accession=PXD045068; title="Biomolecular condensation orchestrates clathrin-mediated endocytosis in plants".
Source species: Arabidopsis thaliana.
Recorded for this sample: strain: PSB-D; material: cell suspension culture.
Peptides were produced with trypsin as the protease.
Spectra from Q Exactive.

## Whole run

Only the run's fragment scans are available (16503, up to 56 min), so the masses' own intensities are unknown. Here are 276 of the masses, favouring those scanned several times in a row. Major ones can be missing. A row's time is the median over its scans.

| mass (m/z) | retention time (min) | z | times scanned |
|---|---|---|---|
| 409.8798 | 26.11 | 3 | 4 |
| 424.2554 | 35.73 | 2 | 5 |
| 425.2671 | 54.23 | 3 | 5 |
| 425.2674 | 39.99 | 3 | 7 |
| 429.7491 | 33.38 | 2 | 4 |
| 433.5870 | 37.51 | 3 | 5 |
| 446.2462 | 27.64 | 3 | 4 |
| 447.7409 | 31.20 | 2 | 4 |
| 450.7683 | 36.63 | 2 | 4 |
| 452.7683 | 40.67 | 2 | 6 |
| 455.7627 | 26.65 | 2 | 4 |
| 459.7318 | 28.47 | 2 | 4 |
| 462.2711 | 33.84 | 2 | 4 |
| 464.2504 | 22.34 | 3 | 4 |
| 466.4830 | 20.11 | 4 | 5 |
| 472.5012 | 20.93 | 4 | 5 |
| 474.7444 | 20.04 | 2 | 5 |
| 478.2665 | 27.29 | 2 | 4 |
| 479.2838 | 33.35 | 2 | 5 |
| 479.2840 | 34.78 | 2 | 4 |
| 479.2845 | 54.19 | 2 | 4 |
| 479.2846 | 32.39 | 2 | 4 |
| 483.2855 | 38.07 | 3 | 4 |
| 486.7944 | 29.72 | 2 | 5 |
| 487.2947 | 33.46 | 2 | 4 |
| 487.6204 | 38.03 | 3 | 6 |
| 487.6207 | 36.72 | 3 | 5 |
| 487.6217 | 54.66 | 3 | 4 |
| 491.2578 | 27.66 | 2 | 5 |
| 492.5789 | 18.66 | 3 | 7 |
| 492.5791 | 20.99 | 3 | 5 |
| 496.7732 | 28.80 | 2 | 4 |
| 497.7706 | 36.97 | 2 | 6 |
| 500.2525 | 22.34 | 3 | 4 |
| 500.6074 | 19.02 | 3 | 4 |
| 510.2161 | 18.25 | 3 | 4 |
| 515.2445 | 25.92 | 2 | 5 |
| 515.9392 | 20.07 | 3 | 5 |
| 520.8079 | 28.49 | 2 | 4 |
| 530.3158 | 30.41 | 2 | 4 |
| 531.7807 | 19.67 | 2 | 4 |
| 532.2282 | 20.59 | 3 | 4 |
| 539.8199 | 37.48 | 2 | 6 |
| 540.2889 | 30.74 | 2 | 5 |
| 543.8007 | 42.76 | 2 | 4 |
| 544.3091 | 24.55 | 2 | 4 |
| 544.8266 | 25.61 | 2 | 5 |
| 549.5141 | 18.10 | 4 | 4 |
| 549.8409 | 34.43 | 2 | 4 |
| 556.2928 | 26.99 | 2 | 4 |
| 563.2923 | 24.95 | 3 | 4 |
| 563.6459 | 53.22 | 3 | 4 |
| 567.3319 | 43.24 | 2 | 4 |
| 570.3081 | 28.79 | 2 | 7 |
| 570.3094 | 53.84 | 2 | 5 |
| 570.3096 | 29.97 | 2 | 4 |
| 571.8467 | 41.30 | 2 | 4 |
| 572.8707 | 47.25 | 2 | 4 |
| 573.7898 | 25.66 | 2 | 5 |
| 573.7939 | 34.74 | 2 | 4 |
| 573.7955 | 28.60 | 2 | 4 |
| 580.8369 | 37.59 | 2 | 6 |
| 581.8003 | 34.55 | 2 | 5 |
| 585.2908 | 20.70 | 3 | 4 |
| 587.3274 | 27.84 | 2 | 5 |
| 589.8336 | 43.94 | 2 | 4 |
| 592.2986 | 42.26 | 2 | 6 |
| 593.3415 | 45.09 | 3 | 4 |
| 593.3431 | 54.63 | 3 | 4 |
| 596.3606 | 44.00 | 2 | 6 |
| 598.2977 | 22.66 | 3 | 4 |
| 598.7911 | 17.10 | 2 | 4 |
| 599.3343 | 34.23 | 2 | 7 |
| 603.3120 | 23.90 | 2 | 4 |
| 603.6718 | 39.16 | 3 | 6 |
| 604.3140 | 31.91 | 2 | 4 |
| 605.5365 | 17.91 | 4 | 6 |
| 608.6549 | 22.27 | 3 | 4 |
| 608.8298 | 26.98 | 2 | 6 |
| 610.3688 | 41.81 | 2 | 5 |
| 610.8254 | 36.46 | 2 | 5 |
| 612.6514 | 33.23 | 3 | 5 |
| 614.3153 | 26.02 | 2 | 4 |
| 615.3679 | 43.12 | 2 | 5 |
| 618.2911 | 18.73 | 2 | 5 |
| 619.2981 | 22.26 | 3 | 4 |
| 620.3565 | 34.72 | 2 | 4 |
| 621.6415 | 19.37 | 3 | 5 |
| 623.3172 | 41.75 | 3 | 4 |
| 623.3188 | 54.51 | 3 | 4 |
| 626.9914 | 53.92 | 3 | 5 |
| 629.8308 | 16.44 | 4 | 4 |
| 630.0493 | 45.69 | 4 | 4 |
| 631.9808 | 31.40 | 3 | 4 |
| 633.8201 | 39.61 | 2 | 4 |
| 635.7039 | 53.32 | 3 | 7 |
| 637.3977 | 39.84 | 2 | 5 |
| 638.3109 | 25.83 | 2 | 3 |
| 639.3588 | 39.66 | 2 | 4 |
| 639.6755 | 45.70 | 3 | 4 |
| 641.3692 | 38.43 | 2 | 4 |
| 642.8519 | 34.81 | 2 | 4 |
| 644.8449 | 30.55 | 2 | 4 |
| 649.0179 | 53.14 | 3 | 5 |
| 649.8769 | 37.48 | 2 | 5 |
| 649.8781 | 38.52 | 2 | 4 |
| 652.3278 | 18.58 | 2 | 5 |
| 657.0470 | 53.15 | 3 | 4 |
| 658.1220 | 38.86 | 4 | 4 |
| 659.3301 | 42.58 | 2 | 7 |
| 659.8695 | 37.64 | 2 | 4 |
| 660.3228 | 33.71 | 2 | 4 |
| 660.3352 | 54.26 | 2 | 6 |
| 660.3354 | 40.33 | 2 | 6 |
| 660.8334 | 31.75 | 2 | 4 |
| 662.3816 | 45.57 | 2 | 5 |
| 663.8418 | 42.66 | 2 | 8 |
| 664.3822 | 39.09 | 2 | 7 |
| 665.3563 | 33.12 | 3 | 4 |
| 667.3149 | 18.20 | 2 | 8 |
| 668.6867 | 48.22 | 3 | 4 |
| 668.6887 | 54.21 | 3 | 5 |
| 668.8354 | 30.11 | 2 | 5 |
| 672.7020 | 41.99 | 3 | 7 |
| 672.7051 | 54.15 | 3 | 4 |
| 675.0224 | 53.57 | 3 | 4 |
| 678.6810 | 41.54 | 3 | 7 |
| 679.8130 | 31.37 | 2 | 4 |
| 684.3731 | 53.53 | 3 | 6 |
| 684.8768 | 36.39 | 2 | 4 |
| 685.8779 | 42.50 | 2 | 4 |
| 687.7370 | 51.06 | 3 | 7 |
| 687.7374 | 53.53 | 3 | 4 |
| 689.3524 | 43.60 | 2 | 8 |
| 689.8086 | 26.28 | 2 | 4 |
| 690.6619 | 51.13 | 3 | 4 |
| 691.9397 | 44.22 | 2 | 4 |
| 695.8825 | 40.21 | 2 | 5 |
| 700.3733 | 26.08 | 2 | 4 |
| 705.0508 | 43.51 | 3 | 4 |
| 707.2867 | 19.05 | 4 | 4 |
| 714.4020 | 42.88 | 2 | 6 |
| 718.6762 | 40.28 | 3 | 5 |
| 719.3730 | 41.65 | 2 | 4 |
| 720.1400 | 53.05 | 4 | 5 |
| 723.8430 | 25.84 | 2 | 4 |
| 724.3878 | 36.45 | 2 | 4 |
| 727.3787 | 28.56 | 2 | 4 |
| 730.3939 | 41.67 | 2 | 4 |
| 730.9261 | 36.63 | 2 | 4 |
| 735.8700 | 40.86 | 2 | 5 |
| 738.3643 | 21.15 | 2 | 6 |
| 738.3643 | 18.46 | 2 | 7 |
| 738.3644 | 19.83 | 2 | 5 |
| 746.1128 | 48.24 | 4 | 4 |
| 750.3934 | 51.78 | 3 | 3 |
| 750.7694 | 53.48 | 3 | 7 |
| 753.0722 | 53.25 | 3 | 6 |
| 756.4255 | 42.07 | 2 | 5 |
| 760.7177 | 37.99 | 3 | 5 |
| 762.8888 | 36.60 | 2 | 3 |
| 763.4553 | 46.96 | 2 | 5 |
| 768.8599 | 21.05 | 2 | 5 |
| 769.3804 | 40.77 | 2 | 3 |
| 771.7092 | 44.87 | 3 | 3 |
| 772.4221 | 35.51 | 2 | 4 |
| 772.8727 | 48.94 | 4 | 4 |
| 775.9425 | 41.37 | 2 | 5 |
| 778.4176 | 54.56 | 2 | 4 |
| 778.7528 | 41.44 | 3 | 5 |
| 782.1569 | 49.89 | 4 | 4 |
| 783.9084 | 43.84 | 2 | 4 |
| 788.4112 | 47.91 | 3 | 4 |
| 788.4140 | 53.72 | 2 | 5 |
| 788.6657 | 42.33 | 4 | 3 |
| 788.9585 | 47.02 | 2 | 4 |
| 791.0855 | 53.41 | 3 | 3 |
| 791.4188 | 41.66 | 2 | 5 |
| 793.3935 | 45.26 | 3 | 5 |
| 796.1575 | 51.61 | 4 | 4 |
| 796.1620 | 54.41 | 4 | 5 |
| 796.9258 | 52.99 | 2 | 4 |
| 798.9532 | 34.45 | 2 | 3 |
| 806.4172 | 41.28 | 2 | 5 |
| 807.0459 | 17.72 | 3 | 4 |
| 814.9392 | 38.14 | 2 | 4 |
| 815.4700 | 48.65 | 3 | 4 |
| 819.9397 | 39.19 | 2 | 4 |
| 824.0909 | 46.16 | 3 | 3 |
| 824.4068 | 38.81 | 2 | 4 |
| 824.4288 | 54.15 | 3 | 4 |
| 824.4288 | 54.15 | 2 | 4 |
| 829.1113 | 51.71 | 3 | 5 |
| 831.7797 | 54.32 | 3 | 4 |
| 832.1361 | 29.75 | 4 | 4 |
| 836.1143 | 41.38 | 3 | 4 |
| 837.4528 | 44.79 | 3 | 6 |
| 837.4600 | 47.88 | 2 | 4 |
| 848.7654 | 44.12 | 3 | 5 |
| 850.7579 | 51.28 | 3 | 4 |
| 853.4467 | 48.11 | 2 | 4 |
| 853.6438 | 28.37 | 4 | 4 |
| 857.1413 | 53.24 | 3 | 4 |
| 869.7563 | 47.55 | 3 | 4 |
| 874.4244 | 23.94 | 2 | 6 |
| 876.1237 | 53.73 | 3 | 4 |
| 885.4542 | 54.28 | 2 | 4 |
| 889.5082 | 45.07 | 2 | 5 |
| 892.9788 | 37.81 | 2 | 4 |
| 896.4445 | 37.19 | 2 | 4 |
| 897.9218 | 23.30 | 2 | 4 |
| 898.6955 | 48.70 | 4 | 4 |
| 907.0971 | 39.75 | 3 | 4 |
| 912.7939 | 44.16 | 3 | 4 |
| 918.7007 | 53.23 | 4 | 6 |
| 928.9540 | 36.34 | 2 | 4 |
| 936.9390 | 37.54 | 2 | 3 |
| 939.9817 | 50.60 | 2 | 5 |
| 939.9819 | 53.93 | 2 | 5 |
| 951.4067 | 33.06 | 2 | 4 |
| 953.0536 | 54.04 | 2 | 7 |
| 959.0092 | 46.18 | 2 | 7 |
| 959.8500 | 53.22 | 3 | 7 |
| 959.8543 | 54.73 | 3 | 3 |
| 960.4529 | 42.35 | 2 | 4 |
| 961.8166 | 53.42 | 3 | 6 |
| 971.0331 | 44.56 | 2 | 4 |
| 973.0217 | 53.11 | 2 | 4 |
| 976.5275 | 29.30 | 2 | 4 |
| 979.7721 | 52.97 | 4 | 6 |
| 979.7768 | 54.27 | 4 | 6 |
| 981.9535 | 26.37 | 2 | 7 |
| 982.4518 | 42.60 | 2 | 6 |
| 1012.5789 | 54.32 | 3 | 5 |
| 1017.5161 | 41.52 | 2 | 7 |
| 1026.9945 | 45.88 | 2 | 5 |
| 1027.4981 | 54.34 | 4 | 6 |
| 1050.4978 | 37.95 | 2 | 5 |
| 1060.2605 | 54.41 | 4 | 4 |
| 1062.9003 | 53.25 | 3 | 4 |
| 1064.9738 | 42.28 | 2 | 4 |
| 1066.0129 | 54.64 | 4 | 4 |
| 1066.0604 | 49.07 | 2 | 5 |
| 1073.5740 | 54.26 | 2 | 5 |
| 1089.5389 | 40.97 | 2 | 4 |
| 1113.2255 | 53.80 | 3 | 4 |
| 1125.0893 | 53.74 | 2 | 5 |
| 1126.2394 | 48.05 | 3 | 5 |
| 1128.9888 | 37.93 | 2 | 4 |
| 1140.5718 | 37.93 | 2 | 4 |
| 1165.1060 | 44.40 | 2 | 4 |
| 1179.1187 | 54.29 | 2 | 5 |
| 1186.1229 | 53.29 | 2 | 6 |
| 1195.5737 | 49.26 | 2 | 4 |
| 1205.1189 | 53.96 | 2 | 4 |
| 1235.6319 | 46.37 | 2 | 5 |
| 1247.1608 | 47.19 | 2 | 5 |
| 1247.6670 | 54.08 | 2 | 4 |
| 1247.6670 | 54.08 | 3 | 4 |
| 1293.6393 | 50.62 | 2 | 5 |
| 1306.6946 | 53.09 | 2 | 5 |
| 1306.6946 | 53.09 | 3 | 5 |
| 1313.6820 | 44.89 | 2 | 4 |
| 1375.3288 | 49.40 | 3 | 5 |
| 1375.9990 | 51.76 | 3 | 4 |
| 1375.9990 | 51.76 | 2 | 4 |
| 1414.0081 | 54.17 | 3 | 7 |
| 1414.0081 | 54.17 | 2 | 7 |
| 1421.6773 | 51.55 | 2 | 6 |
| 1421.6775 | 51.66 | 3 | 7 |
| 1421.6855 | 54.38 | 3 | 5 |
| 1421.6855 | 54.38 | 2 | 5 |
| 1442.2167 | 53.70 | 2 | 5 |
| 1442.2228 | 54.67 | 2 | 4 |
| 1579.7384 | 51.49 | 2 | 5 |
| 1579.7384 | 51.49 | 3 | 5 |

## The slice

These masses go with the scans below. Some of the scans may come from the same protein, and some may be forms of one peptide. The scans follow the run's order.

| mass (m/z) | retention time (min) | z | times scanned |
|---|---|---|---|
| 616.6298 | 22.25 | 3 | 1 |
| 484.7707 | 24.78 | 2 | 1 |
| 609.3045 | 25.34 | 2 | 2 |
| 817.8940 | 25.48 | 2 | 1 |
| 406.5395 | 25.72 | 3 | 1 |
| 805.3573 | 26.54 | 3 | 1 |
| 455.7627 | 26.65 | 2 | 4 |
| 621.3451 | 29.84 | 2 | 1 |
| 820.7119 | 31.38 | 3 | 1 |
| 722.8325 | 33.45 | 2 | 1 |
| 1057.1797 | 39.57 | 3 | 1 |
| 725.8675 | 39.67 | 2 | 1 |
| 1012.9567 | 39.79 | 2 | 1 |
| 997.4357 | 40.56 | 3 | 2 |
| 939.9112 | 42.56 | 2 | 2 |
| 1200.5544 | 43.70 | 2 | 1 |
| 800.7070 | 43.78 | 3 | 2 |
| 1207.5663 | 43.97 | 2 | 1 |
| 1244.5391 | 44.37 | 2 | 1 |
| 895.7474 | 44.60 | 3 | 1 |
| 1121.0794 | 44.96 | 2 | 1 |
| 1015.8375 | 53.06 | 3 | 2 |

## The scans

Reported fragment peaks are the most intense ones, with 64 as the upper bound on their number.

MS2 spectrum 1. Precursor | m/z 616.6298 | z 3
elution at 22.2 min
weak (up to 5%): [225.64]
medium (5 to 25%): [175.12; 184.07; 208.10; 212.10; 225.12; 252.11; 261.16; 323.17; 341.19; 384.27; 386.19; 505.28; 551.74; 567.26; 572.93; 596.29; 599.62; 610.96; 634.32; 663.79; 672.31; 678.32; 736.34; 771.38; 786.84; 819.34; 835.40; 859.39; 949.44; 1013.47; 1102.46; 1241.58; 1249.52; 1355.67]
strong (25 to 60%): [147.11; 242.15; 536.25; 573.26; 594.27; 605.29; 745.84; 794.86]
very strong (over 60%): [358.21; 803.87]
Ranked matches:
#1 LQGGHNEVNQHEFPNK | confident
Ions assigned:
* 147.11 = y1
* 212.10 = int PN
* 225.12 = b2-NH3
* 242.15 = b2
* 252.11 = int HN
* 261.16 = y2
* 341.19 = y3-NH3
* 358.21 = y3
* 386.19 = y6++
* 505.28 = y4
* 536.25 = y14+++
* 610.96 = precursor-NH3+++
* 634.32 = y5
* 663.79 = b12-NH3++
* 672.31 = b12++
* 678.32 = y11++
* 736.34 = b7
* 745.84 = b13++
* 771.38 = y6
* 794.86 = y14-H2O++
* 803.87 = y14++
* 835.40 = b8
* 859.39 = y15-NH3++
* 949.44 = b9
* 1013.47 = y8
* 1241.58 = y10

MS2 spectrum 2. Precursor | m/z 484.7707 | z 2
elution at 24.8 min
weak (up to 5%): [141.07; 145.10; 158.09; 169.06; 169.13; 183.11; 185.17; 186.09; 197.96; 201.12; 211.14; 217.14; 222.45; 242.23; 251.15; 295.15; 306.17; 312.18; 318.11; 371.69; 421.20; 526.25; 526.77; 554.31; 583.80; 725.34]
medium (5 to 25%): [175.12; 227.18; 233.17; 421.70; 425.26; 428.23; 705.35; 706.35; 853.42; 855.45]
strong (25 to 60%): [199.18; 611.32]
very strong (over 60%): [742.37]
Ranked matches:
#1 ILMGEIHR | confident
Ions assigned:
* 158.09 = y1-NH3
* 175.12 = y1
* 199.18 = a2
* 227.18 = b2
* 251.15 = int IH
* 295.15 = y2-NH3
* 306.17 = y5++
* 312.18 = y2
* 318.11 = int MGE
* 371.69 = y6++
* 425.26 = y3
* 428.23 = y7++
* 554.31 = y4
* 611.32 = y5
* 725.34 = y6-NH3
* 742.37 = y6
* 855.45 = y7

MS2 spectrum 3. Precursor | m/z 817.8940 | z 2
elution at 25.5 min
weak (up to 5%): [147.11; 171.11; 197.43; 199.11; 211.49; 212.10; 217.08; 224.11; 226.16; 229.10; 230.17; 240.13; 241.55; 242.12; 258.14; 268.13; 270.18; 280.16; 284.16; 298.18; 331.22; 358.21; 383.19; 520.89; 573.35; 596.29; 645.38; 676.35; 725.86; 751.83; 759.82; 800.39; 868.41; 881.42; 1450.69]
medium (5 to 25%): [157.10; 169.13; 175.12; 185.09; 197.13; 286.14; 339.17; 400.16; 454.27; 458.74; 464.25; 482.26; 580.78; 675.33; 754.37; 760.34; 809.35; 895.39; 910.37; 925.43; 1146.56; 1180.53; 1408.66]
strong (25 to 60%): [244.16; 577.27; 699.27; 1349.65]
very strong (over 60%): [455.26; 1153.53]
Ranked matches:
#1 SPTPVPMGNPSDPNPK | confident
Ions assigned:
* 147.11 = y1
* 157.10 = a2
* 169.13 = int PV-CO
* 171.11 = int PT-CO
* 185.09 = b2
* 197.13 = int PV
* 199.11 = int PT
* 212.10 = int NP
* 226.16 = y2-H2O
* 229.10 = int PM
* 244.16 = y2
* 258.14 = a3
* 268.13 = b3-H2O
* 280.16 = int TPV-H2O
* 286.14 = b3
* 298.18 = int TPV
* 358.21 = y3
* 383.19 = b4
* 400.16 = int PMGN
* 454.27 = a5
* 455.26 = y4
* 464.25 = b5-H2O
* 482.26 = b5
* 577.27 = y11++
* 596.29 = int PVPMGN
* 675.33 = y13++
* 725.86 = y14++
* 754.37 = y7
* 868.41 = y8
* 881.42 = b9
* 925.43 = y9
* 1153.53 = y11
* 1180.53 = b12
* 1349.65 = y13
* 1450.69 = y14

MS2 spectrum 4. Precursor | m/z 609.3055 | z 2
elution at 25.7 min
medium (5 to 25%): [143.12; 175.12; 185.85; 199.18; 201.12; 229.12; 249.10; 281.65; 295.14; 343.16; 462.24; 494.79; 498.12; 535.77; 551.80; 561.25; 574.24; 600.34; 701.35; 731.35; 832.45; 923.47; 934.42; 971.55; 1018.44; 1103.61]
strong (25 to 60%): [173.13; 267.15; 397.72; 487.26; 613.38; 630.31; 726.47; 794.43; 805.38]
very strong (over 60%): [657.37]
Ranked matches:
#1 FFEHGLPSQR | confident
Ions assigned:
* 175.12 = y1
* 267.15 = a2
* 295.14 = b2
* 397.72 = y7++
* 462.24 = y8++
* 487.26 = y4
* 535.77 = y9++
* 561.25 = b4
* 657.37 = y6
* 731.35 = b6
* 794.43 = y7
* 923.47 = y8

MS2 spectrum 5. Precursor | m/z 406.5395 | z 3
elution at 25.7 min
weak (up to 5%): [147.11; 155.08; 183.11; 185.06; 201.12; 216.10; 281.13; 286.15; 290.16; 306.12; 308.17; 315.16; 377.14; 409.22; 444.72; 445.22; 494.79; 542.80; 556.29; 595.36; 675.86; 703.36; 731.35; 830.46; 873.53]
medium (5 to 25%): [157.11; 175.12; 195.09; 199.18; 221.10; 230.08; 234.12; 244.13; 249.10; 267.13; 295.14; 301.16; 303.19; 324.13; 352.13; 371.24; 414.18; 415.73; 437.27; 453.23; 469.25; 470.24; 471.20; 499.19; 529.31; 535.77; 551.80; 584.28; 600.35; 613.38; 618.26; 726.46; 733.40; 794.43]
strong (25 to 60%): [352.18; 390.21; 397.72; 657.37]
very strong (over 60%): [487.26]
The same neutral mass as scan 4, at another charge and at about the same time. Recurring here: scan 4's b2, b6, y1, y4, y6, y7, y7++ and y9++.
Ranked matches:
#1 FFEHGLPSQR | confident
Ions assigned:
* 175.12 = y1
* 195.09 = int HG
* 216.10 = int SQ
* 244.13 = y4++
* 281.13 = b4++
* 286.15 = y2-NH3
* 295.14 = b2
* 306.12 = int EHG-H2O
* 308.17 = int HGL
* 324.13 = int EHG
* 390.21 = y3
* 397.72 = y7++
* 414.18 = int FEH
* 453.23 = y8-H2O++
* 469.25 = y4-H2O
* 470.24 = y4-NH3
* 471.20 = int FEHG
* 487.26 = y4
* 535.77 = y9++
* 600.35 = y5
* 618.26 = b5
* 657.37 = y6
* 703.36 = a6
* 731.35 = b6
* 794.43 = y7

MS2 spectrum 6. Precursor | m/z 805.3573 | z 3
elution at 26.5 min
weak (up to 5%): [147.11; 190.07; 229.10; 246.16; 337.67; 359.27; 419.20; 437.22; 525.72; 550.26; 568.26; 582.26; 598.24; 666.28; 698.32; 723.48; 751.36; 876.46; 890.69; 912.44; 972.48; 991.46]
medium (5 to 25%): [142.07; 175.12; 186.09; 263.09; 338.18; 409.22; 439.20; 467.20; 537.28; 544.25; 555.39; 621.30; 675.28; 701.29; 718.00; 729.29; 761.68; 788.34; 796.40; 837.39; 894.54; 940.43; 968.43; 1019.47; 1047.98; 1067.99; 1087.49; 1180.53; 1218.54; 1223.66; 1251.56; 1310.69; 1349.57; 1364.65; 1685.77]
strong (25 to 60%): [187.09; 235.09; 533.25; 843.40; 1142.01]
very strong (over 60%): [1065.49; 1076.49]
Ranked matches:
#1 MMGGGTGHPSHLADPMYHQYAR | confident
Ions assigned:
* 175.12 = y1
* 229.10 = int PM
* 235.09 = a2
* 263.09 = b2
* 337.67 = y5++
* 338.18 = int SHL
* 409.22 = y3
* 419.20 = y6++
* 437.22 = int HLAD
* 525.72 = b11++
* 533.25 = y8++
* 537.28 = y4
* 582.26 = b12++
* 621.30 = int PSHLAD
* 666.28 = b14-H2O++
* 675.28 = b14++
* 701.29 = a8
* 718.00 = y20+++
* 729.29 = b8
* 751.36 = y12++
* 761.68 = y21+++
* 837.39 = y6
* 843.40 = y14++
* 940.43 = y16++
* 968.43 = y7
* 1019.47 = y18++
* 1047.98 = y19++
* 1065.49 = y8
* 1067.99 = y20-NH3++
* 1076.49 = y20++
* 1142.01 = y21++
* 1180.53 = y9
* 1251.56 = y10
* 1349.57 = b14
* 1364.65 = y11
* 1685.77 = y14
Likely co-fragmented peptide: ANISSNQGGGPAPVLVK (2+), giving y1 147.11, b2 186.09, y3 359.27, y5 555.39, y7 723.48, y10 894.54

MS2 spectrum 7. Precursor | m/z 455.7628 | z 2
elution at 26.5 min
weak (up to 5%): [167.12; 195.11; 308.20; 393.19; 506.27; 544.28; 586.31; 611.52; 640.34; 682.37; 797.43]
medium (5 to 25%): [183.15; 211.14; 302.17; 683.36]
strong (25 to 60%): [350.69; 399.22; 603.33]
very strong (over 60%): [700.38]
Ranked matches:
#1 LPPPLMSR | confident
Ions assigned:
* 167.12 = int PP-CO
* 183.15 = a2
* 195.11 = int PP
* 211.14 = b2
* 302.17 = y5++
* 308.20 = b3
* 350.69 = y6++
* 393.19 = y3
* 399.22 = y7++
* 506.27 = y4
* 586.31 = y5-NH3
* 603.33 = y5
* 682.37 = y6-H2O
* 683.36 = y6-NH3
* 700.38 = y6
* 797.43 = y7

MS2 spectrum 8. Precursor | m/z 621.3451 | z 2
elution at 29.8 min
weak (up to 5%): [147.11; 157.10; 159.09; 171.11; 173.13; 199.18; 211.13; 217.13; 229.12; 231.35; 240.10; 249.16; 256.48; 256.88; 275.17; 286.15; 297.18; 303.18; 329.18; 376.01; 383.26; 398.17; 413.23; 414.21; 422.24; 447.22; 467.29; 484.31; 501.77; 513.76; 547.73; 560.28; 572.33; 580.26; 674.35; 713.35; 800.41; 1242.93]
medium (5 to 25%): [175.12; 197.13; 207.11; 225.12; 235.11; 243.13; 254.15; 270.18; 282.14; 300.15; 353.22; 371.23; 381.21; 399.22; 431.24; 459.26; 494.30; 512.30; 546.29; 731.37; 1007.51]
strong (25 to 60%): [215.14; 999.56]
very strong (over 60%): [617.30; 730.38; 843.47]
Ranked matches:
#1 EIGVLLGEQQR | confident
Ions assigned:
* 157.10 = int GV
* 171.11 = int IG
* 175.12 = y1
* 215.14 = a2
* 225.12 = b2-H2O
* 243.13 = b2
* 270.18 = int IGV
* 282.14 = b3-H2O
* 286.15 = y2-NH3
* 300.15 = b3
* 303.18 = y2
* 371.23 = a4
* 381.21 = b4-H2O
* 383.26 = int IGVL
* 399.22 = b4
* 413.23 = y7-H2O++
* 414.21 = y3-NH3
* 422.24 = y7++
* 431.24 = y3
* 484.31 = a5
* 494.30 = b5-H2O
* 512.30 = b5
* 560.28 = y4
* 617.30 = y5
* 713.35 = y6-NH3
* 730.38 = y6
* 843.47 = y7
* 999.56 = y9

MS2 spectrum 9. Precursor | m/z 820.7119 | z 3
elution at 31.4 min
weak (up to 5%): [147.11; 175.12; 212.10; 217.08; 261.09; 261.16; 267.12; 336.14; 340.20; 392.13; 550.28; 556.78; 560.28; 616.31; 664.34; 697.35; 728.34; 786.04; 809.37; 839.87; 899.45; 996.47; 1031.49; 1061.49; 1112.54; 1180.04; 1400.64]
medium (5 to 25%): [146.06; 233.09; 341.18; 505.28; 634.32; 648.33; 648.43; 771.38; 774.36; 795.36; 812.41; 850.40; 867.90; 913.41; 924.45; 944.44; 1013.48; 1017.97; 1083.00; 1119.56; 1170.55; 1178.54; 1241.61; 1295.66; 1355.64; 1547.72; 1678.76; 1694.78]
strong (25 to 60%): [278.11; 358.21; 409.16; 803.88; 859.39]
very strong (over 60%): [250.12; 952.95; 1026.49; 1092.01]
Compared with scan 1, this peptide measures about 612.25 Da heavier. The peaks in common include scan 1's y1, y2, y3, y4, y5, y6, y8 and y14++.
Ranked matches:
#1 NYMFGLQGGHNEVNQHEFPNK | confident
Ions assigned:
* 147.11 = y1
* 212.10 = int PN
* 250.12 = a2
* 261.09 = b2-NH3
* 261.16 = y2
* 278.11 = b2
* 336.14 = int MFG
* 340.20 = y3-H2O
* 341.18 = y3-NH3
* 358.21 = y3
* 392.13 = b3-NH3
* 409.16 = b3
* 505.28 = y4
* 556.78 = y9++
* 616.31 = y5-H2O
* 634.32 = y5
* 728.34 = y19+++
* 771.38 = y6
* 795.36 = y14-NH3++
* 803.88 = y14++
* 859.39 = y15-NH3++
* 867.90 = y15++
* 899.45 = y7
* 924.45 = y16++
* 944.44 = y17-NH3++
* 952.95 = y17++
* 996.47 = y8-NH3
* 1013.48 = y8
* 1017.97 = y18-NH3++
* 1026.49 = y18++
* 1083.00 = y19-H2O++
* 1092.01 = y19++
* 1112.54 = y9
* 1241.61 = y10
* 1355.64 = y11

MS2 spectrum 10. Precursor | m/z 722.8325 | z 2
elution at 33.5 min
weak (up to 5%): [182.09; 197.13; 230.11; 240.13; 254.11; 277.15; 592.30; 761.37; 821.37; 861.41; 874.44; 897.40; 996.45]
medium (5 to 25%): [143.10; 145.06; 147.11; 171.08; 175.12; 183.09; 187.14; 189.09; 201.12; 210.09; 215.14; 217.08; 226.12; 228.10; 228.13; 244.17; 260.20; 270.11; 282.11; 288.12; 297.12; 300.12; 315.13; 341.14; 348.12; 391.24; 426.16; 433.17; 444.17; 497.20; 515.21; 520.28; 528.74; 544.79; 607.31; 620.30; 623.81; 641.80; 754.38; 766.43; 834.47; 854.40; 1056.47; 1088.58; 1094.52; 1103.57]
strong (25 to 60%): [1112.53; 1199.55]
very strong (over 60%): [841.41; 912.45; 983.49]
Ranked matches:
#1 GSTSEAASFSEMLK | confident
Ions assigned:
* 145.06 = b2
* 147.11 = y1
* 171.08 = int ST-H2O
* 189.09 = int ST
* 217.08 = int SE
* 228.10 = b3-H2O
* 230.11 = int AAS
* 260.20 = y2
* 270.11 = int SEA-H2O
* 288.12 = int SEA
* 315.13 = b4-H2O
* 348.12 = int SEM
* 391.24 = y3
* 444.17 = b5-H2O
* 515.21 = b6-H2O
* 520.28 = y4
* 607.31 = y5
* 641.80 = y12-H2O++
* 754.38 = y6
* 841.41 = y7
* 912.45 = y8
* 983.49 = y9
* 1094.52 = y10-H2O
* 1112.53 = y10
* 1199.55 = y11

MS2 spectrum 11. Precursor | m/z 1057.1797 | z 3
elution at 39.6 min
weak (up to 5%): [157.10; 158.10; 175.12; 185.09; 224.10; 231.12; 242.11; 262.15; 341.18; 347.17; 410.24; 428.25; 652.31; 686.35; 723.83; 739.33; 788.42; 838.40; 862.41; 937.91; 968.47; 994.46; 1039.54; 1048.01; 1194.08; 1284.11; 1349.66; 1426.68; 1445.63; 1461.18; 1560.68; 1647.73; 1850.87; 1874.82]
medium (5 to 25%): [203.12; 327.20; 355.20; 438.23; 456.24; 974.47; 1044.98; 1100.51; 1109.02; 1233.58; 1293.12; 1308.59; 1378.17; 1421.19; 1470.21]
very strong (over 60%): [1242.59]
Ranked matches:
#1 MVPSGLTPGIQTLGGLSDHGGNQNVSSAFGDR | confident
Ions assigned:
* 157.10 = int PS-CO
* 175.12 = y1
* 185.09 = int PS
* 203.12 = a2
* 224.10 = int PSG-H2O
* 231.12 = b2
* 242.11 = int PSG
* 341.18 = int VPSG
* 347.17 = y3
* 355.20 = int PSGL
* 456.24 = int PSGLT
* 652.31 = y6
* 686.35 = b7
* 739.33 = y7
* 838.40 = y8
* 937.91 = y19++
* 994.46 = y20++
* 1044.98 = y21++
* 1100.51 = y22-NH3++
* 1109.02 = y22++
* 1194.08 = y24++
* 1242.59 = y25++
* 1284.11 = y26-H2O++
* 1293.12 = y26++
* 1308.59 = y13
* 1349.66 = y27++
* 1378.17 = y28++
* 1445.63 = y14
* 1461.18 = y30-H2O++
* 1470.21 = y30++
* 1560.68 = y15
* 1647.73 = y16
* 1874.82 = y19

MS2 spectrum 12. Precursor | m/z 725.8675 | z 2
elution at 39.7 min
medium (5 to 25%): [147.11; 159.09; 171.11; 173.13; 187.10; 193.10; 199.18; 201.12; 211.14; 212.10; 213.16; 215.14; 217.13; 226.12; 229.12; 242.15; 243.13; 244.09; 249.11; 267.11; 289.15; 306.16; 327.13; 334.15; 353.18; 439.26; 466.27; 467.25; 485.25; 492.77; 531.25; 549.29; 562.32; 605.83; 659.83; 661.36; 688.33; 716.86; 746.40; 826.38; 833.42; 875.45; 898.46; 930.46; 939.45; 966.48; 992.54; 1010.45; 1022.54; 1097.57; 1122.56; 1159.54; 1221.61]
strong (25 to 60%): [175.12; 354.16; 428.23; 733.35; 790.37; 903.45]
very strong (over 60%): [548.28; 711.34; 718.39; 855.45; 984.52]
Ranked matches:
#1 [-17.0265]-QELLEHGLPFER | confident
Ions assigned:
* 171.11 = int GL
* 175.12 = y1
* 211.14 = int LP
* 215.14 = int EL-CO
* 243.13 = int EL
* 267.11 = int EH
* 354.16 = b3
* 428.23 = y7++
* 439.26 = a4
* 467.25 = b4
* 531.25 = y4-NH3
* 548.28 = y4
* 549.29 = y9++
* 605.83 = y10++
* 661.36 = y5
* 716.86 = precursor-H2O++
* 718.39 = y6
* 733.35 = b6
* 790.37 = b7
* 855.45 = y7
* 875.45 = a8
* 903.45 = b8
* 966.48 = y8-H2O
* 1097.57 = y9

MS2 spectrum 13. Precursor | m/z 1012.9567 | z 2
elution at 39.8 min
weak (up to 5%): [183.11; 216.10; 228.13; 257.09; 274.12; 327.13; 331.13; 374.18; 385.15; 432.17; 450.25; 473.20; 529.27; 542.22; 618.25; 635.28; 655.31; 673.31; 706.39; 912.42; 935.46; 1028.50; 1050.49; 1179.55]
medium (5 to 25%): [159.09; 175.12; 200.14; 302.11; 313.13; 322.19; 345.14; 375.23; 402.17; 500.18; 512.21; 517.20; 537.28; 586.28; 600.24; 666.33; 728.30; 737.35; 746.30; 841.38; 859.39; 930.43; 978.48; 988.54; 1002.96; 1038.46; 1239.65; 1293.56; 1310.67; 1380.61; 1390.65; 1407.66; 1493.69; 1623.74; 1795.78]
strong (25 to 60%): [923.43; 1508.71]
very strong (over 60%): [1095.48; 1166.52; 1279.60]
Ranked matches:
#1 WSGADTQLAGDWAESQFR | confident
Ions assigned:
* 159.09 = imm. W
* 175.12 = y1
* 274.12 = b2
* 302.11 = int DW
* 313.13 = b3-H2O
* 322.19 = y2
* 327.13 = int DTQ-H2O
* 345.14 = int DTQ
* 374.18 = a4
* 402.17 = b4
* 450.25 = y3
* 517.20 = b5
* 537.28 = y4
* 600.24 = b6-H2O
* 618.25 = b6
* 666.33 = y5
* 728.30 = b7-H2O
* 737.35 = y6
* 746.30 = b7
* 841.38 = b8-H2O
* 859.39 = b8
* 912.42 = b9-H2O
* 923.43 = y7
* 930.43 = b9
* 1038.46 = y8
* 1095.48 = y9
* 1166.52 = y10
* 1279.60 = y11
* 1390.65 = y12-NH3
* 1407.66 = y12
* 1508.71 = y13
* 1623.74 = y14
Likely co-fragmented peptide: QVWDLSDQDNDSMLSLR (2+), giving y3 375.23, y6 706.39, y8 935.46, y9 1050.49, y11 1293.56, y12 1380.61, y13 1493.69

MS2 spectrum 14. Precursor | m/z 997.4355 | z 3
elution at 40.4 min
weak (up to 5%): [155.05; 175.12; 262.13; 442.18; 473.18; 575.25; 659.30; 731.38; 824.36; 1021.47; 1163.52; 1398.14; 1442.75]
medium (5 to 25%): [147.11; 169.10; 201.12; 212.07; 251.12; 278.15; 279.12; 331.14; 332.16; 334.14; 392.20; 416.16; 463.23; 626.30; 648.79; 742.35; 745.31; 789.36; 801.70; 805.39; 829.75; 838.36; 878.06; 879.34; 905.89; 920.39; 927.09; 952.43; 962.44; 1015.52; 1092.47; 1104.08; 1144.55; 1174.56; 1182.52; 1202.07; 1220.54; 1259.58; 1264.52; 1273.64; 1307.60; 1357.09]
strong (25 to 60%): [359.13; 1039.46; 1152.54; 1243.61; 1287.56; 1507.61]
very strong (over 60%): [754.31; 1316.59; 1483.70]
Ranked matches:
#1 GN[-17.0265]GFGGDDEEFRKDPAYLSYYYANMK | leaning
Ions assigned:
* 147.11 = y1
* 155.05 = b2
* 169.10 = int PA
* 201.12 = int LS
* 212.07 = b3
* 278.15 = y2
* 331.14 = a4
* 332.16 = int PAY
* 359.13 = b4
* 392.20 = y3
* 416.16 = b5
* 463.23 = y4
* 473.18 = b6
* 626.30 = y5
* 742.35 = y12++
* 745.31 = b14-H2O++
* 754.31 = b14++
* 789.36 = y6
* 838.36 = b16++
* 927.09 = y23+++
* 952.43 = y7
* 1039.46 = y8
* 1092.47 = b20-H2O++
* 1144.55 = y18++
* 1152.54 = y9
* 1202.07 = y19++
* 1259.58 = y20++
* 1307.60 = y22-H2O++
* 1316.59 = y22++
* 1357.09 = b24++
* 1483.70 = y12
* 1507.61 = b14

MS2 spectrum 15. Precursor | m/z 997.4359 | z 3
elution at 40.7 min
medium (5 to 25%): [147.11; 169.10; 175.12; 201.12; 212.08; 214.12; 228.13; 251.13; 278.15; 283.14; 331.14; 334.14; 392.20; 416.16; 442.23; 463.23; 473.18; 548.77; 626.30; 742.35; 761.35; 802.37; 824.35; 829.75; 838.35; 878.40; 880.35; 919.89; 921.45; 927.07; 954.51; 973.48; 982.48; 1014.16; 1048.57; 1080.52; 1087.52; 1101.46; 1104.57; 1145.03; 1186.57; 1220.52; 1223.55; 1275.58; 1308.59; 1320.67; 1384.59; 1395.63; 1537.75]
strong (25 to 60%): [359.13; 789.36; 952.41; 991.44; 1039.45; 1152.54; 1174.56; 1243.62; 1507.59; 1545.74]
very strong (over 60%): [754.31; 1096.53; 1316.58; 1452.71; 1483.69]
Ranked matches:
#1 GN[-17.0265]GFGGDDEEFRKDPAYLSYYYANMK | leaning
Ions assigned:
* 147.11 = y1
* 169.10 = int PA
* 201.12 = int LS
* 278.15 = y2
* 331.14 = a4
* 359.13 = b4
* 392.20 = y3
* 416.16 = b5
* 463.23 = y4
* 473.18 = b6
* 626.30 = y5
* 742.35 = y12++
* 754.31 = b14++
* 789.36 = y6
* 838.35 = b16++
* 952.41 = y7
* 991.44 = precursor-H2O+++
* 1039.45 = y8
* 1101.46 = b20++
* 1152.54 = y9
* 1316.58 = y22++
* 1483.69 = y12

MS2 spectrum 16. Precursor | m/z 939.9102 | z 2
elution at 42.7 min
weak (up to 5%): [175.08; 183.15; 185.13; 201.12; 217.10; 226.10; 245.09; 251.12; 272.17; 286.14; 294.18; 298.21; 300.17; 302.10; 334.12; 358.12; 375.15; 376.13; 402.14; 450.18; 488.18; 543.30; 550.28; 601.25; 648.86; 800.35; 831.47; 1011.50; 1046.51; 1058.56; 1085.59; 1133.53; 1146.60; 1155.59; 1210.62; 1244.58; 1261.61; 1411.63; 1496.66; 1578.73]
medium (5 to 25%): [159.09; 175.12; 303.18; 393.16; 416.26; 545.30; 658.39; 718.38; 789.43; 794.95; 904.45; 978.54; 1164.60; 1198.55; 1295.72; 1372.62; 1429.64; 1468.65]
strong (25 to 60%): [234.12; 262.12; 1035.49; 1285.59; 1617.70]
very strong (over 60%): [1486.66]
Ranked matches:
#1 NFMGGSSYMDMLELQR | confident
Ions assigned:
* 175.12 = y1
* 234.12 = a2
* 245.09 = b2-NH3
* 262.12 = b2
* 303.18 = y2
* 375.15 = b3-H2O
* 376.13 = b3-NH3
* 393.16 = b3
* 416.26 = y3
* 450.18 = b4
* 545.30 = y4
* 658.39 = y5
* 789.43 = y6
* 800.35 = y14-H2O++
* 904.45 = y7
* 1035.49 = y8
* 1198.55 = y9
* 1285.59 = y10
* 1372.62 = y11
* 1411.63 = y12-H2O
* 1429.64 = y12
* 1468.65 = y13-H2O
* 1486.66 = y13
* 1617.70 = y14

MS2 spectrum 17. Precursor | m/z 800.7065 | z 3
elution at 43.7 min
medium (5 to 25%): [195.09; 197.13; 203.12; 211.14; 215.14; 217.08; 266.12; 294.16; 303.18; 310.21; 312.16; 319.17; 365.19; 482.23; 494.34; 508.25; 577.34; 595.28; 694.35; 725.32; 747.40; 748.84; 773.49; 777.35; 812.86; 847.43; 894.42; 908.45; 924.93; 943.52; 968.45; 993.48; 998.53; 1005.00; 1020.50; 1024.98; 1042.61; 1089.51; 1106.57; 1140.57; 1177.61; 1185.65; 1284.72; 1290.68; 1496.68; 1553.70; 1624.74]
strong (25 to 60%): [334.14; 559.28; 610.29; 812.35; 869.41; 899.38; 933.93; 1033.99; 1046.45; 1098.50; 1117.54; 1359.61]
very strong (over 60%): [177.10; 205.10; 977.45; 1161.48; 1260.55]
Ranked matches:
#1 GFELSEIAGHVVDFSSDQYGSR | confident
Ions assigned:
* 177.10 = a2
* 195.09 = int GH
* 205.10 = b2
* 217.08 = int SE
* 266.12 = int AGH
* 294.16 = int GHV
* 319.17 = y3
* 334.14 = b3
* 365.19 = int AGHV
* 482.23 = y4
* 610.29 = y5
* 725.32 = y6
* 748.84 = y13++
* 777.35 = y14++
* 812.35 = y7
* 812.86 = y15++
* 847.43 = b8
* 869.41 = y16++
* 899.38 = y8
* 924.93 = y17-H2O++
* 933.93 = y17++
* 968.45 = y18-H2O++
* 977.45 = y18++
* 1024.98 = y19-H2O++
* 1033.99 = y19++
* 1046.45 = y9
* 1089.51 = y20-H2O++
* 1098.50 = y20++
* 1140.57 = b11
* 1161.48 = y10
* 1260.55 = y11
* 1359.61 = y12
* 1496.68 = y13
* 1553.70 = y14
* 1624.74 = y15
Likely co-fragmented peptide: VPQPVPEPVVLEPPQMFVDQR (3+), giving b2 197.13, y2 303.18, b7 747.40, b9 943.52, y9 1117.54, b12 1284.72

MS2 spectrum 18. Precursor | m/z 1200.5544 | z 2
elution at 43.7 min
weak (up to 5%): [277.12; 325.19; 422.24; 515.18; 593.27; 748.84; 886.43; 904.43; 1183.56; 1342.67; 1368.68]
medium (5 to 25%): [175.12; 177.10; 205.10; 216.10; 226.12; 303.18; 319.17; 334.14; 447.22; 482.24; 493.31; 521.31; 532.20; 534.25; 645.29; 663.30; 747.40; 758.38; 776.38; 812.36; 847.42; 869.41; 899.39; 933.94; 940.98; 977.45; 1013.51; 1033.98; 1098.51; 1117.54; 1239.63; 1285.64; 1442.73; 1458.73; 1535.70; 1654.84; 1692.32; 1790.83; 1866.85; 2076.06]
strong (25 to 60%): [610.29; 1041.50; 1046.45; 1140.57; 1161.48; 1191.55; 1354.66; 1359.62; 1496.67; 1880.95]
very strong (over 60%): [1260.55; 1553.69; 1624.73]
The same neutral mass as scan 17, at another charge and at about the same time. Recurring here: that scan's y13++, y14, y15, y16++, y17++, y18++, y19++ and y20++.
Ranked matches:
#1 GFELSEIAGHVVDFSSDQYGSR | confident
Ions assigned:
* 175.12 = y1
* 177.10 = a2
* 205.10 = b2
* 277.12 = int FE
* 319.17 = y3
* 334.14 = b3
* 447.22 = b4
* 482.24 = y4
* 534.25 = b5
* 593.27 = y5-NH3
* 610.29 = y5
* 645.29 = b6-H2O
* 663.30 = b6
* 748.84 = y13++
* 758.38 = b7-H2O
* 776.38 = b7
* 812.36 = y7
* 847.42 = b8
* 869.41 = y16++
* 886.43 = b9-H2O
* 899.39 = y8
* 904.43 = b9
* 933.94 = y17++
* 977.45 = y18++
* 1013.51 = a10
* 1033.98 = y19++
* 1041.50 = b10
* 1046.45 = y9
* 1098.51 = y20++
* 1140.57 = b11
* 1161.48 = y10
* 1191.55 = precursor-H2O++
* 1239.63 = b12
* 1260.55 = y11
* 1354.66 = b13
* 1359.62 = y12
* 1496.67 = y13
* 1535.70 = y14-H2O
* 1553.69 = y14
* 1624.73 = y15
* 1790.83 = b17
* 1866.85 = y17
Likely co-fragmented peptide: VPQPVPEPVVLEPPQMFVDQR (2+), giving y2 303.18, b3 325.19, b4 422.24, b5 521.31, b7 747.40, y9 1117.54, y16 1880.95

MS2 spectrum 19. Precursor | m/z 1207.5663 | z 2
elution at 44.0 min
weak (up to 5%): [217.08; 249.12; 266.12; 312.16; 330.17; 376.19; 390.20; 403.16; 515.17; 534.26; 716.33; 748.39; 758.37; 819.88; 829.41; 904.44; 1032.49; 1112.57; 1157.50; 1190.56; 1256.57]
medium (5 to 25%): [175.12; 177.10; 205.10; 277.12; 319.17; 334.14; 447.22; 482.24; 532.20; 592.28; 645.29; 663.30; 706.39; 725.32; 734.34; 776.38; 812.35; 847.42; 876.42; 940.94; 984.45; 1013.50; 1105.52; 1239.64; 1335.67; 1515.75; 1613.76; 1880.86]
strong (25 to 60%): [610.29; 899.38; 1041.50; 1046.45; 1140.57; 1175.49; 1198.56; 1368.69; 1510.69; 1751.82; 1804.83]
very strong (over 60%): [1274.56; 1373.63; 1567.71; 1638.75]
Ranked matches:
#1 GFELSEIAGHVVEFSSDQYGSR | confident
Ions assigned:
* 175.12 = y1
* 177.10 = a2
* 205.10 = b2
* 217.08 = int SE
* 249.12 = int FE-CO
* 266.12 = int AGH
* 277.12 = int FE
* 312.16 = int ELS-H2O
* 319.17 = y3
* 330.17 = int ELS
* 334.14 = b3
* 376.19 = int VEF
* 390.20 = int FEL
* 447.22 = b4
* 482.24 = y4
* 534.26 = b5
* 592.28 = y5-H2O
* 610.29 = y5
* 645.29 = b6-H2O
* 663.30 = b6
* 725.32 = y6
* 748.39 = a7
* 758.37 = b14++
* 776.38 = b7
* 812.35 = y7
* 819.88 = y15++
* 829.41 = b8-H2O
* 847.42 = b8
* 876.42 = y16++
* 899.38 = y8
* 904.44 = b9
* 940.94 = y17++
* 984.45 = y18++
* 1013.50 = a10
* 1032.49 = y19-NH3++
* 1041.50 = b10
* 1046.45 = y9
* 1105.52 = y20++
* 1112.57 = a11
* 1140.57 = b11
* 1175.49 = y10
* 1198.56 = precursor-H2O++
* 1239.64 = b12
* 1274.56 = y11
* 1368.69 = b13
* 1373.63 = y12
* 1510.69 = y13
* 1515.75 = b14
* 1567.71 = y14
* 1638.75 = y15
* 1751.82 = y16
* 1804.83 = b17
* 1880.86 = y17

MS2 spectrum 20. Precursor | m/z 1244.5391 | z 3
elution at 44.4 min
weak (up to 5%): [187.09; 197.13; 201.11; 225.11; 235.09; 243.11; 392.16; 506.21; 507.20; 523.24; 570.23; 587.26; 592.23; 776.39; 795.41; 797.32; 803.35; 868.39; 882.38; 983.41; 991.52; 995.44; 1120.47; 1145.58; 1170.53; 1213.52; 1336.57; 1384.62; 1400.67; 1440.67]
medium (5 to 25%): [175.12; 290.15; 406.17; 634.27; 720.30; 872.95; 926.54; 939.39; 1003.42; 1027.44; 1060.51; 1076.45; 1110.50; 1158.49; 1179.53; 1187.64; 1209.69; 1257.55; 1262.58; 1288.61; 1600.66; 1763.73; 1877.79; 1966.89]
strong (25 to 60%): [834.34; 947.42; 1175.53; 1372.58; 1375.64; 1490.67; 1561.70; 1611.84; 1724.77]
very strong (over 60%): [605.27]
Ranked matches:
#1 MMGGGAGLQSHMVDPMYNQYADSLDLLNDPSMDR picked at isotope +2 | confident
Ions assigned:
* 175.12 = y1
* 235.09 = a2
* 243.11 = int NQ
* 290.15 = y2
* 392.16 = int PMY
* 406.17 = int YNQ
* 506.21 = int PMYN
* 587.26 = y5-H2O
* 605.27 = y5
* 634.27 = int PMYNQ
* 720.30 = y6
* 803.35 = b9
* 834.34 = y7
* 882.38 = b17++
* 939.39 = b18++
* 947.42 = y8
* 1003.42 = b19++
* 1027.44 = b11
* 1060.51 = y9
* 1076.45 = b20-NH3++
* 1120.47 = b21++
* 1158.49 = b12
* 1170.53 = y20-H2O++
* 1175.53 = y10
* 1179.53 = y20++
* 1257.55 = b13
* 1288.61 = y11
* 1372.58 = b14
* 1375.64 = y12
* 1490.67 = y13
* 1561.70 = y14
* 1600.66 = b16
* 1724.77 = y15
* 1763.73 = b17
* 1877.79 = b18
* 1966.89 = y17

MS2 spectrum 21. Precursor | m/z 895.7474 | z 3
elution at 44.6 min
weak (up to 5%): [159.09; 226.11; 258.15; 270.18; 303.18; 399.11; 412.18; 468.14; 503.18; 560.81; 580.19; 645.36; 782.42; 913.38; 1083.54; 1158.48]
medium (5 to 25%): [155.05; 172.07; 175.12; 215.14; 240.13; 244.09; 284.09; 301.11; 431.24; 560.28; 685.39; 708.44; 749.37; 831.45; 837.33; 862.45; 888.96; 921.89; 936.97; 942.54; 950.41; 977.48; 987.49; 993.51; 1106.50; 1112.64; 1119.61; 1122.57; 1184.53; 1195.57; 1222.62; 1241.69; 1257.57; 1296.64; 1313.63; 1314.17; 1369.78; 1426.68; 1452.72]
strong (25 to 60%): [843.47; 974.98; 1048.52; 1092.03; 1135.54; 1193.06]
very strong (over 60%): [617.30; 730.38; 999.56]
Against scan 8, the neutral mass is about 1443.54 Da heavier. The peaks in common include that scan's y1, y2, y3, y4, y5, y6, y7 and y9.
Ranked matches:
#1 GNEDSSFGDDYEKEIGVLLGEQQR | confident
Ions assigned:
* 155.05 = b2-NH3
* 172.07 = b2
* 175.12 = y1
* 240.13 = int EK-H2O
* 244.09 = int NE
* 258.15 = int EK
* 270.18 = int IGV
* 284.09 = b3-NH3
* 301.11 = b3
* 303.18 = y2
* 399.11 = b4-NH3
* 431.24 = y3
* 503.18 = b5
* 560.28 = y4
* 617.30 = y5
* 685.39 = y12++
* 730.38 = y6
* 831.45 = y14++
* 843.47 = y7
* 888.96 = y15++
* 913.38 = b17-NH3++
* 921.89 = b17++
* 942.54 = y8
* 974.98 = y17++
* 999.56 = y9
* 1048.52 = y18++
* 1092.03 = y19++
* 1112.64 = y10
* 1135.54 = y20++
* 1193.06 = y21++
* 1241.69 = y11
* 1257.57 = y22++
* 1369.78 = y12

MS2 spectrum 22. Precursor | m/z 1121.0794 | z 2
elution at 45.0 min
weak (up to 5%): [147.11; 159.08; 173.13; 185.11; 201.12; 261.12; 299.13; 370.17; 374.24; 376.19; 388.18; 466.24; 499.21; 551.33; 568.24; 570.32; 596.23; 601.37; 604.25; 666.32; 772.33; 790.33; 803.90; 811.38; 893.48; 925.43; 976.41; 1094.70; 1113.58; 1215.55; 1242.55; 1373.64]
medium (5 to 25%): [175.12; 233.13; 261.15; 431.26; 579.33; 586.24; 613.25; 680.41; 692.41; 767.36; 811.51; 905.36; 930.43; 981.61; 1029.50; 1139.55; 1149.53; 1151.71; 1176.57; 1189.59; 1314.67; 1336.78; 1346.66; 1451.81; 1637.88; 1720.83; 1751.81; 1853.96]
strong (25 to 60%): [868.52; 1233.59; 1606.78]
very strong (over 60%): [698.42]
Ranked matches:
#1 TGASASEWDANGLIGLPGLGLGGK | confident
Ions assigned:
* 147.11 = y1
* 261.15 = y3
* 299.13 = b4-H2O
* 370.17 = b5-H2O
* 374.24 = y4
* 388.18 = b5
* 431.26 = y5
* 586.24 = b7-H2O
* 601.37 = y7
* 604.25 = b7
* 698.42 = y8
* 772.33 = b8-H2O
* 790.33 = b8
* 811.51 = y9
* 868.52 = y10
* 905.36 = b9
* 976.41 = b10
* 981.61 = y11
* 1094.70 = y12
* 1151.71 = y13
* 1242.55 = b13-H2O
* 1336.78 = y15
* 1373.64 = b14
* 1451.81 = y16
* 1637.88 = y17
* 1853.96 = y19
Likely co-fragmented peptide: TVQHLIGSGMDPGTENNPYLGFVYTSFQER (3+), giving y1 175.12, b2 201.12, b4 466.24, b5 579.33, y5 666.32, b6 692.41, y6 767.36, b9 893.48, y7 930.43, y8 1029.50, b11 1139.55, y9 1176.57, y10 1233.59, y14 1720.83, b17 1751.81

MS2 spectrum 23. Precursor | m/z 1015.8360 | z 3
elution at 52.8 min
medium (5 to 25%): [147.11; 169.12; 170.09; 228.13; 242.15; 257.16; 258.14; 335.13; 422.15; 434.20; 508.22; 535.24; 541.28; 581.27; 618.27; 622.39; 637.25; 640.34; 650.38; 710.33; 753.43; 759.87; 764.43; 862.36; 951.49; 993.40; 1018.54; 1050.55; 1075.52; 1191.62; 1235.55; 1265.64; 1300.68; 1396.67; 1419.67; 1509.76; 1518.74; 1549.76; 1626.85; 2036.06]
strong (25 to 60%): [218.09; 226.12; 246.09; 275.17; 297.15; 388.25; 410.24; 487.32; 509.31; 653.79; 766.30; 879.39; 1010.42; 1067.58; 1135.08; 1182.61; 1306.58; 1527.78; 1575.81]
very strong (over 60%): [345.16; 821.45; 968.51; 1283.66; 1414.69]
Ranked matches:
#1 NMVYEEIMPQALVLMTDVFGNYVIQK | fairly confident
Ions assigned:
* 147.11 = y1
* 218.09 = a2
* 226.12 = int PQ
* 242.15 = int IQ
* 246.09 = b2
* 257.16 = y2-H2O
* 258.14 = y2-NH3
* 275.17 = y2
* 297.15 = int PQA
* 335.13 = int GNY
* 345.16 = b3
* 388.25 = y3
* 410.24 = int PQAL
* 422.15 = int YEE
* 434.20 = int GNYV
* 487.32 = y4
* 508.22 = b4
* 509.31 = int PQALV
* 535.24 = int YEEI
* 622.39 = int PQALVL
* 637.25 = b5
* 650.38 = y5
* 764.43 = y6
* 766.30 = b6
* 821.45 = y7
* 862.36 = b7-NH3
* 879.39 = b7
* 951.49 = y8-NH3
* 968.51 = y8
* 993.40 = b8-NH3
* 1018.54 = y18++
* 1050.55 = y9-NH3
* 1067.58 = y9
* 1182.61 = y10
* 1265.64 = y11-H2O
* 1283.66 = y11
* 1306.58 = b11
* 1396.67 = y12-H2O
* 1414.69 = y12
* 1509.76 = y13-H2O
* 1527.78 = y13
* 1626.85 = y14
* 2036.06 = y18

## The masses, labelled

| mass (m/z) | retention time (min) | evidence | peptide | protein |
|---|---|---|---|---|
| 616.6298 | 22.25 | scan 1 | LQGGHNEVNQHEFPNK | APUM1 |
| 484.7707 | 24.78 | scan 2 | ILMGEIHR | GYF domain-containing protein (A0A5S9W2N9) |
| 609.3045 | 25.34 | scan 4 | FFEHGLPSQR | a variant or close relative of APUM1 |
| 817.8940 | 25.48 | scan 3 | SPTPVPMGNPSDPNPK | GYF domain-containing protein (A0A5S9W2N9) |
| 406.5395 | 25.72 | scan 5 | FFEHGLPSQR | a variant or close relative of APUM1 |
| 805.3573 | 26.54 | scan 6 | MMGGGTGHPSHLADPMYHQYAR | a variant or close relative of APUM1 |
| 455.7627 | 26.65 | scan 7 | LPPPLMSR | APUM1 (or a close relative) |
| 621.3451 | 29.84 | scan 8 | EIGVLLGEQQR | APUM1 (or a close relative) |
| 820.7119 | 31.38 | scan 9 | NYMFGLQGGHNEVNQHEFPNK | APUM1 |
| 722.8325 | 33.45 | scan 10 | GSTSEAASFSEMLK | GYF domain-containing protein (A0A5S9W2N9) |
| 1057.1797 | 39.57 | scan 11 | MVPSGLTPGIQTLGGLSDHGGNQNVSSAFGDR | GYF domain-containing protein (A0A5S9W2N9) |
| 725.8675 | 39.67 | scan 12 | [-17.0265]-QELLEHGLPFER | GYF domain-containing protein (A0A5S9W2N9) |
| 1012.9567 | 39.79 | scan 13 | WSGADTQLAGDWAESQFR | GYF domain-containing protein (A0A5S9W2N9) |
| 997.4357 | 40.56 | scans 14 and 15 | GN[-17.0265]GFGGDDEEFRKDPAYLSYYYANMK (uncertain) | APUM1 (or a close relative), if the peptide is right |
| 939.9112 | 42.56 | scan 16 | NFMGGSSYMDMLELQR | APUM1 |
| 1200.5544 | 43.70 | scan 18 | GFELSEIAGHVVDFSSDQYGSR | a variant or close relative of APUM1 |
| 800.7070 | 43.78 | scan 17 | GFELSEIAGHVVDFSSDQYGSR | a variant or close relative of APUM1 |
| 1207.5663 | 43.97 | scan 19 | GFELSEIAGHVVEFSSDQYGSR | APUM1 (or a close relative) |
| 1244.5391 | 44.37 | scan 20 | MMGGGAGLQSHMVDPMYNQYADSLDLLNDPSMDR picked at isotope +2 | APUM1 |
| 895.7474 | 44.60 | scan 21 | GNEDSSFGDDYEKEIGVLLGEQQR | APUM1 (or a close relative) |
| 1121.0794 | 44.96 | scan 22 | TGASASEWDANGLIGLPGLGLGGK | APUM1 |
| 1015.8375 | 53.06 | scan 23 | NMVYEEIMPQALVLMTDVFGNYVIQK | APUM1 |

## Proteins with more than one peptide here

- Scans 1, 4, 5, 6, 7, 8, 9, 16, 17, 18, 19, 20, 21, 22 and 23: 13 peptides of Pumilio homolog 1 (APUM1, Q9ZW07) or of its close relatives. Scans 14 and 15 may belong here too.
- Scans 2, 3, 10, 11, 12 and 13: 6 peptides of GYF domain-containing protein (C24_LOCUS2709, A0A5S9W2N9). These scans cover residues 50-65, 1042-1053, 1118-1135, 1201-1232, 1420-1433 and 1481-1488 of its 1492 residues.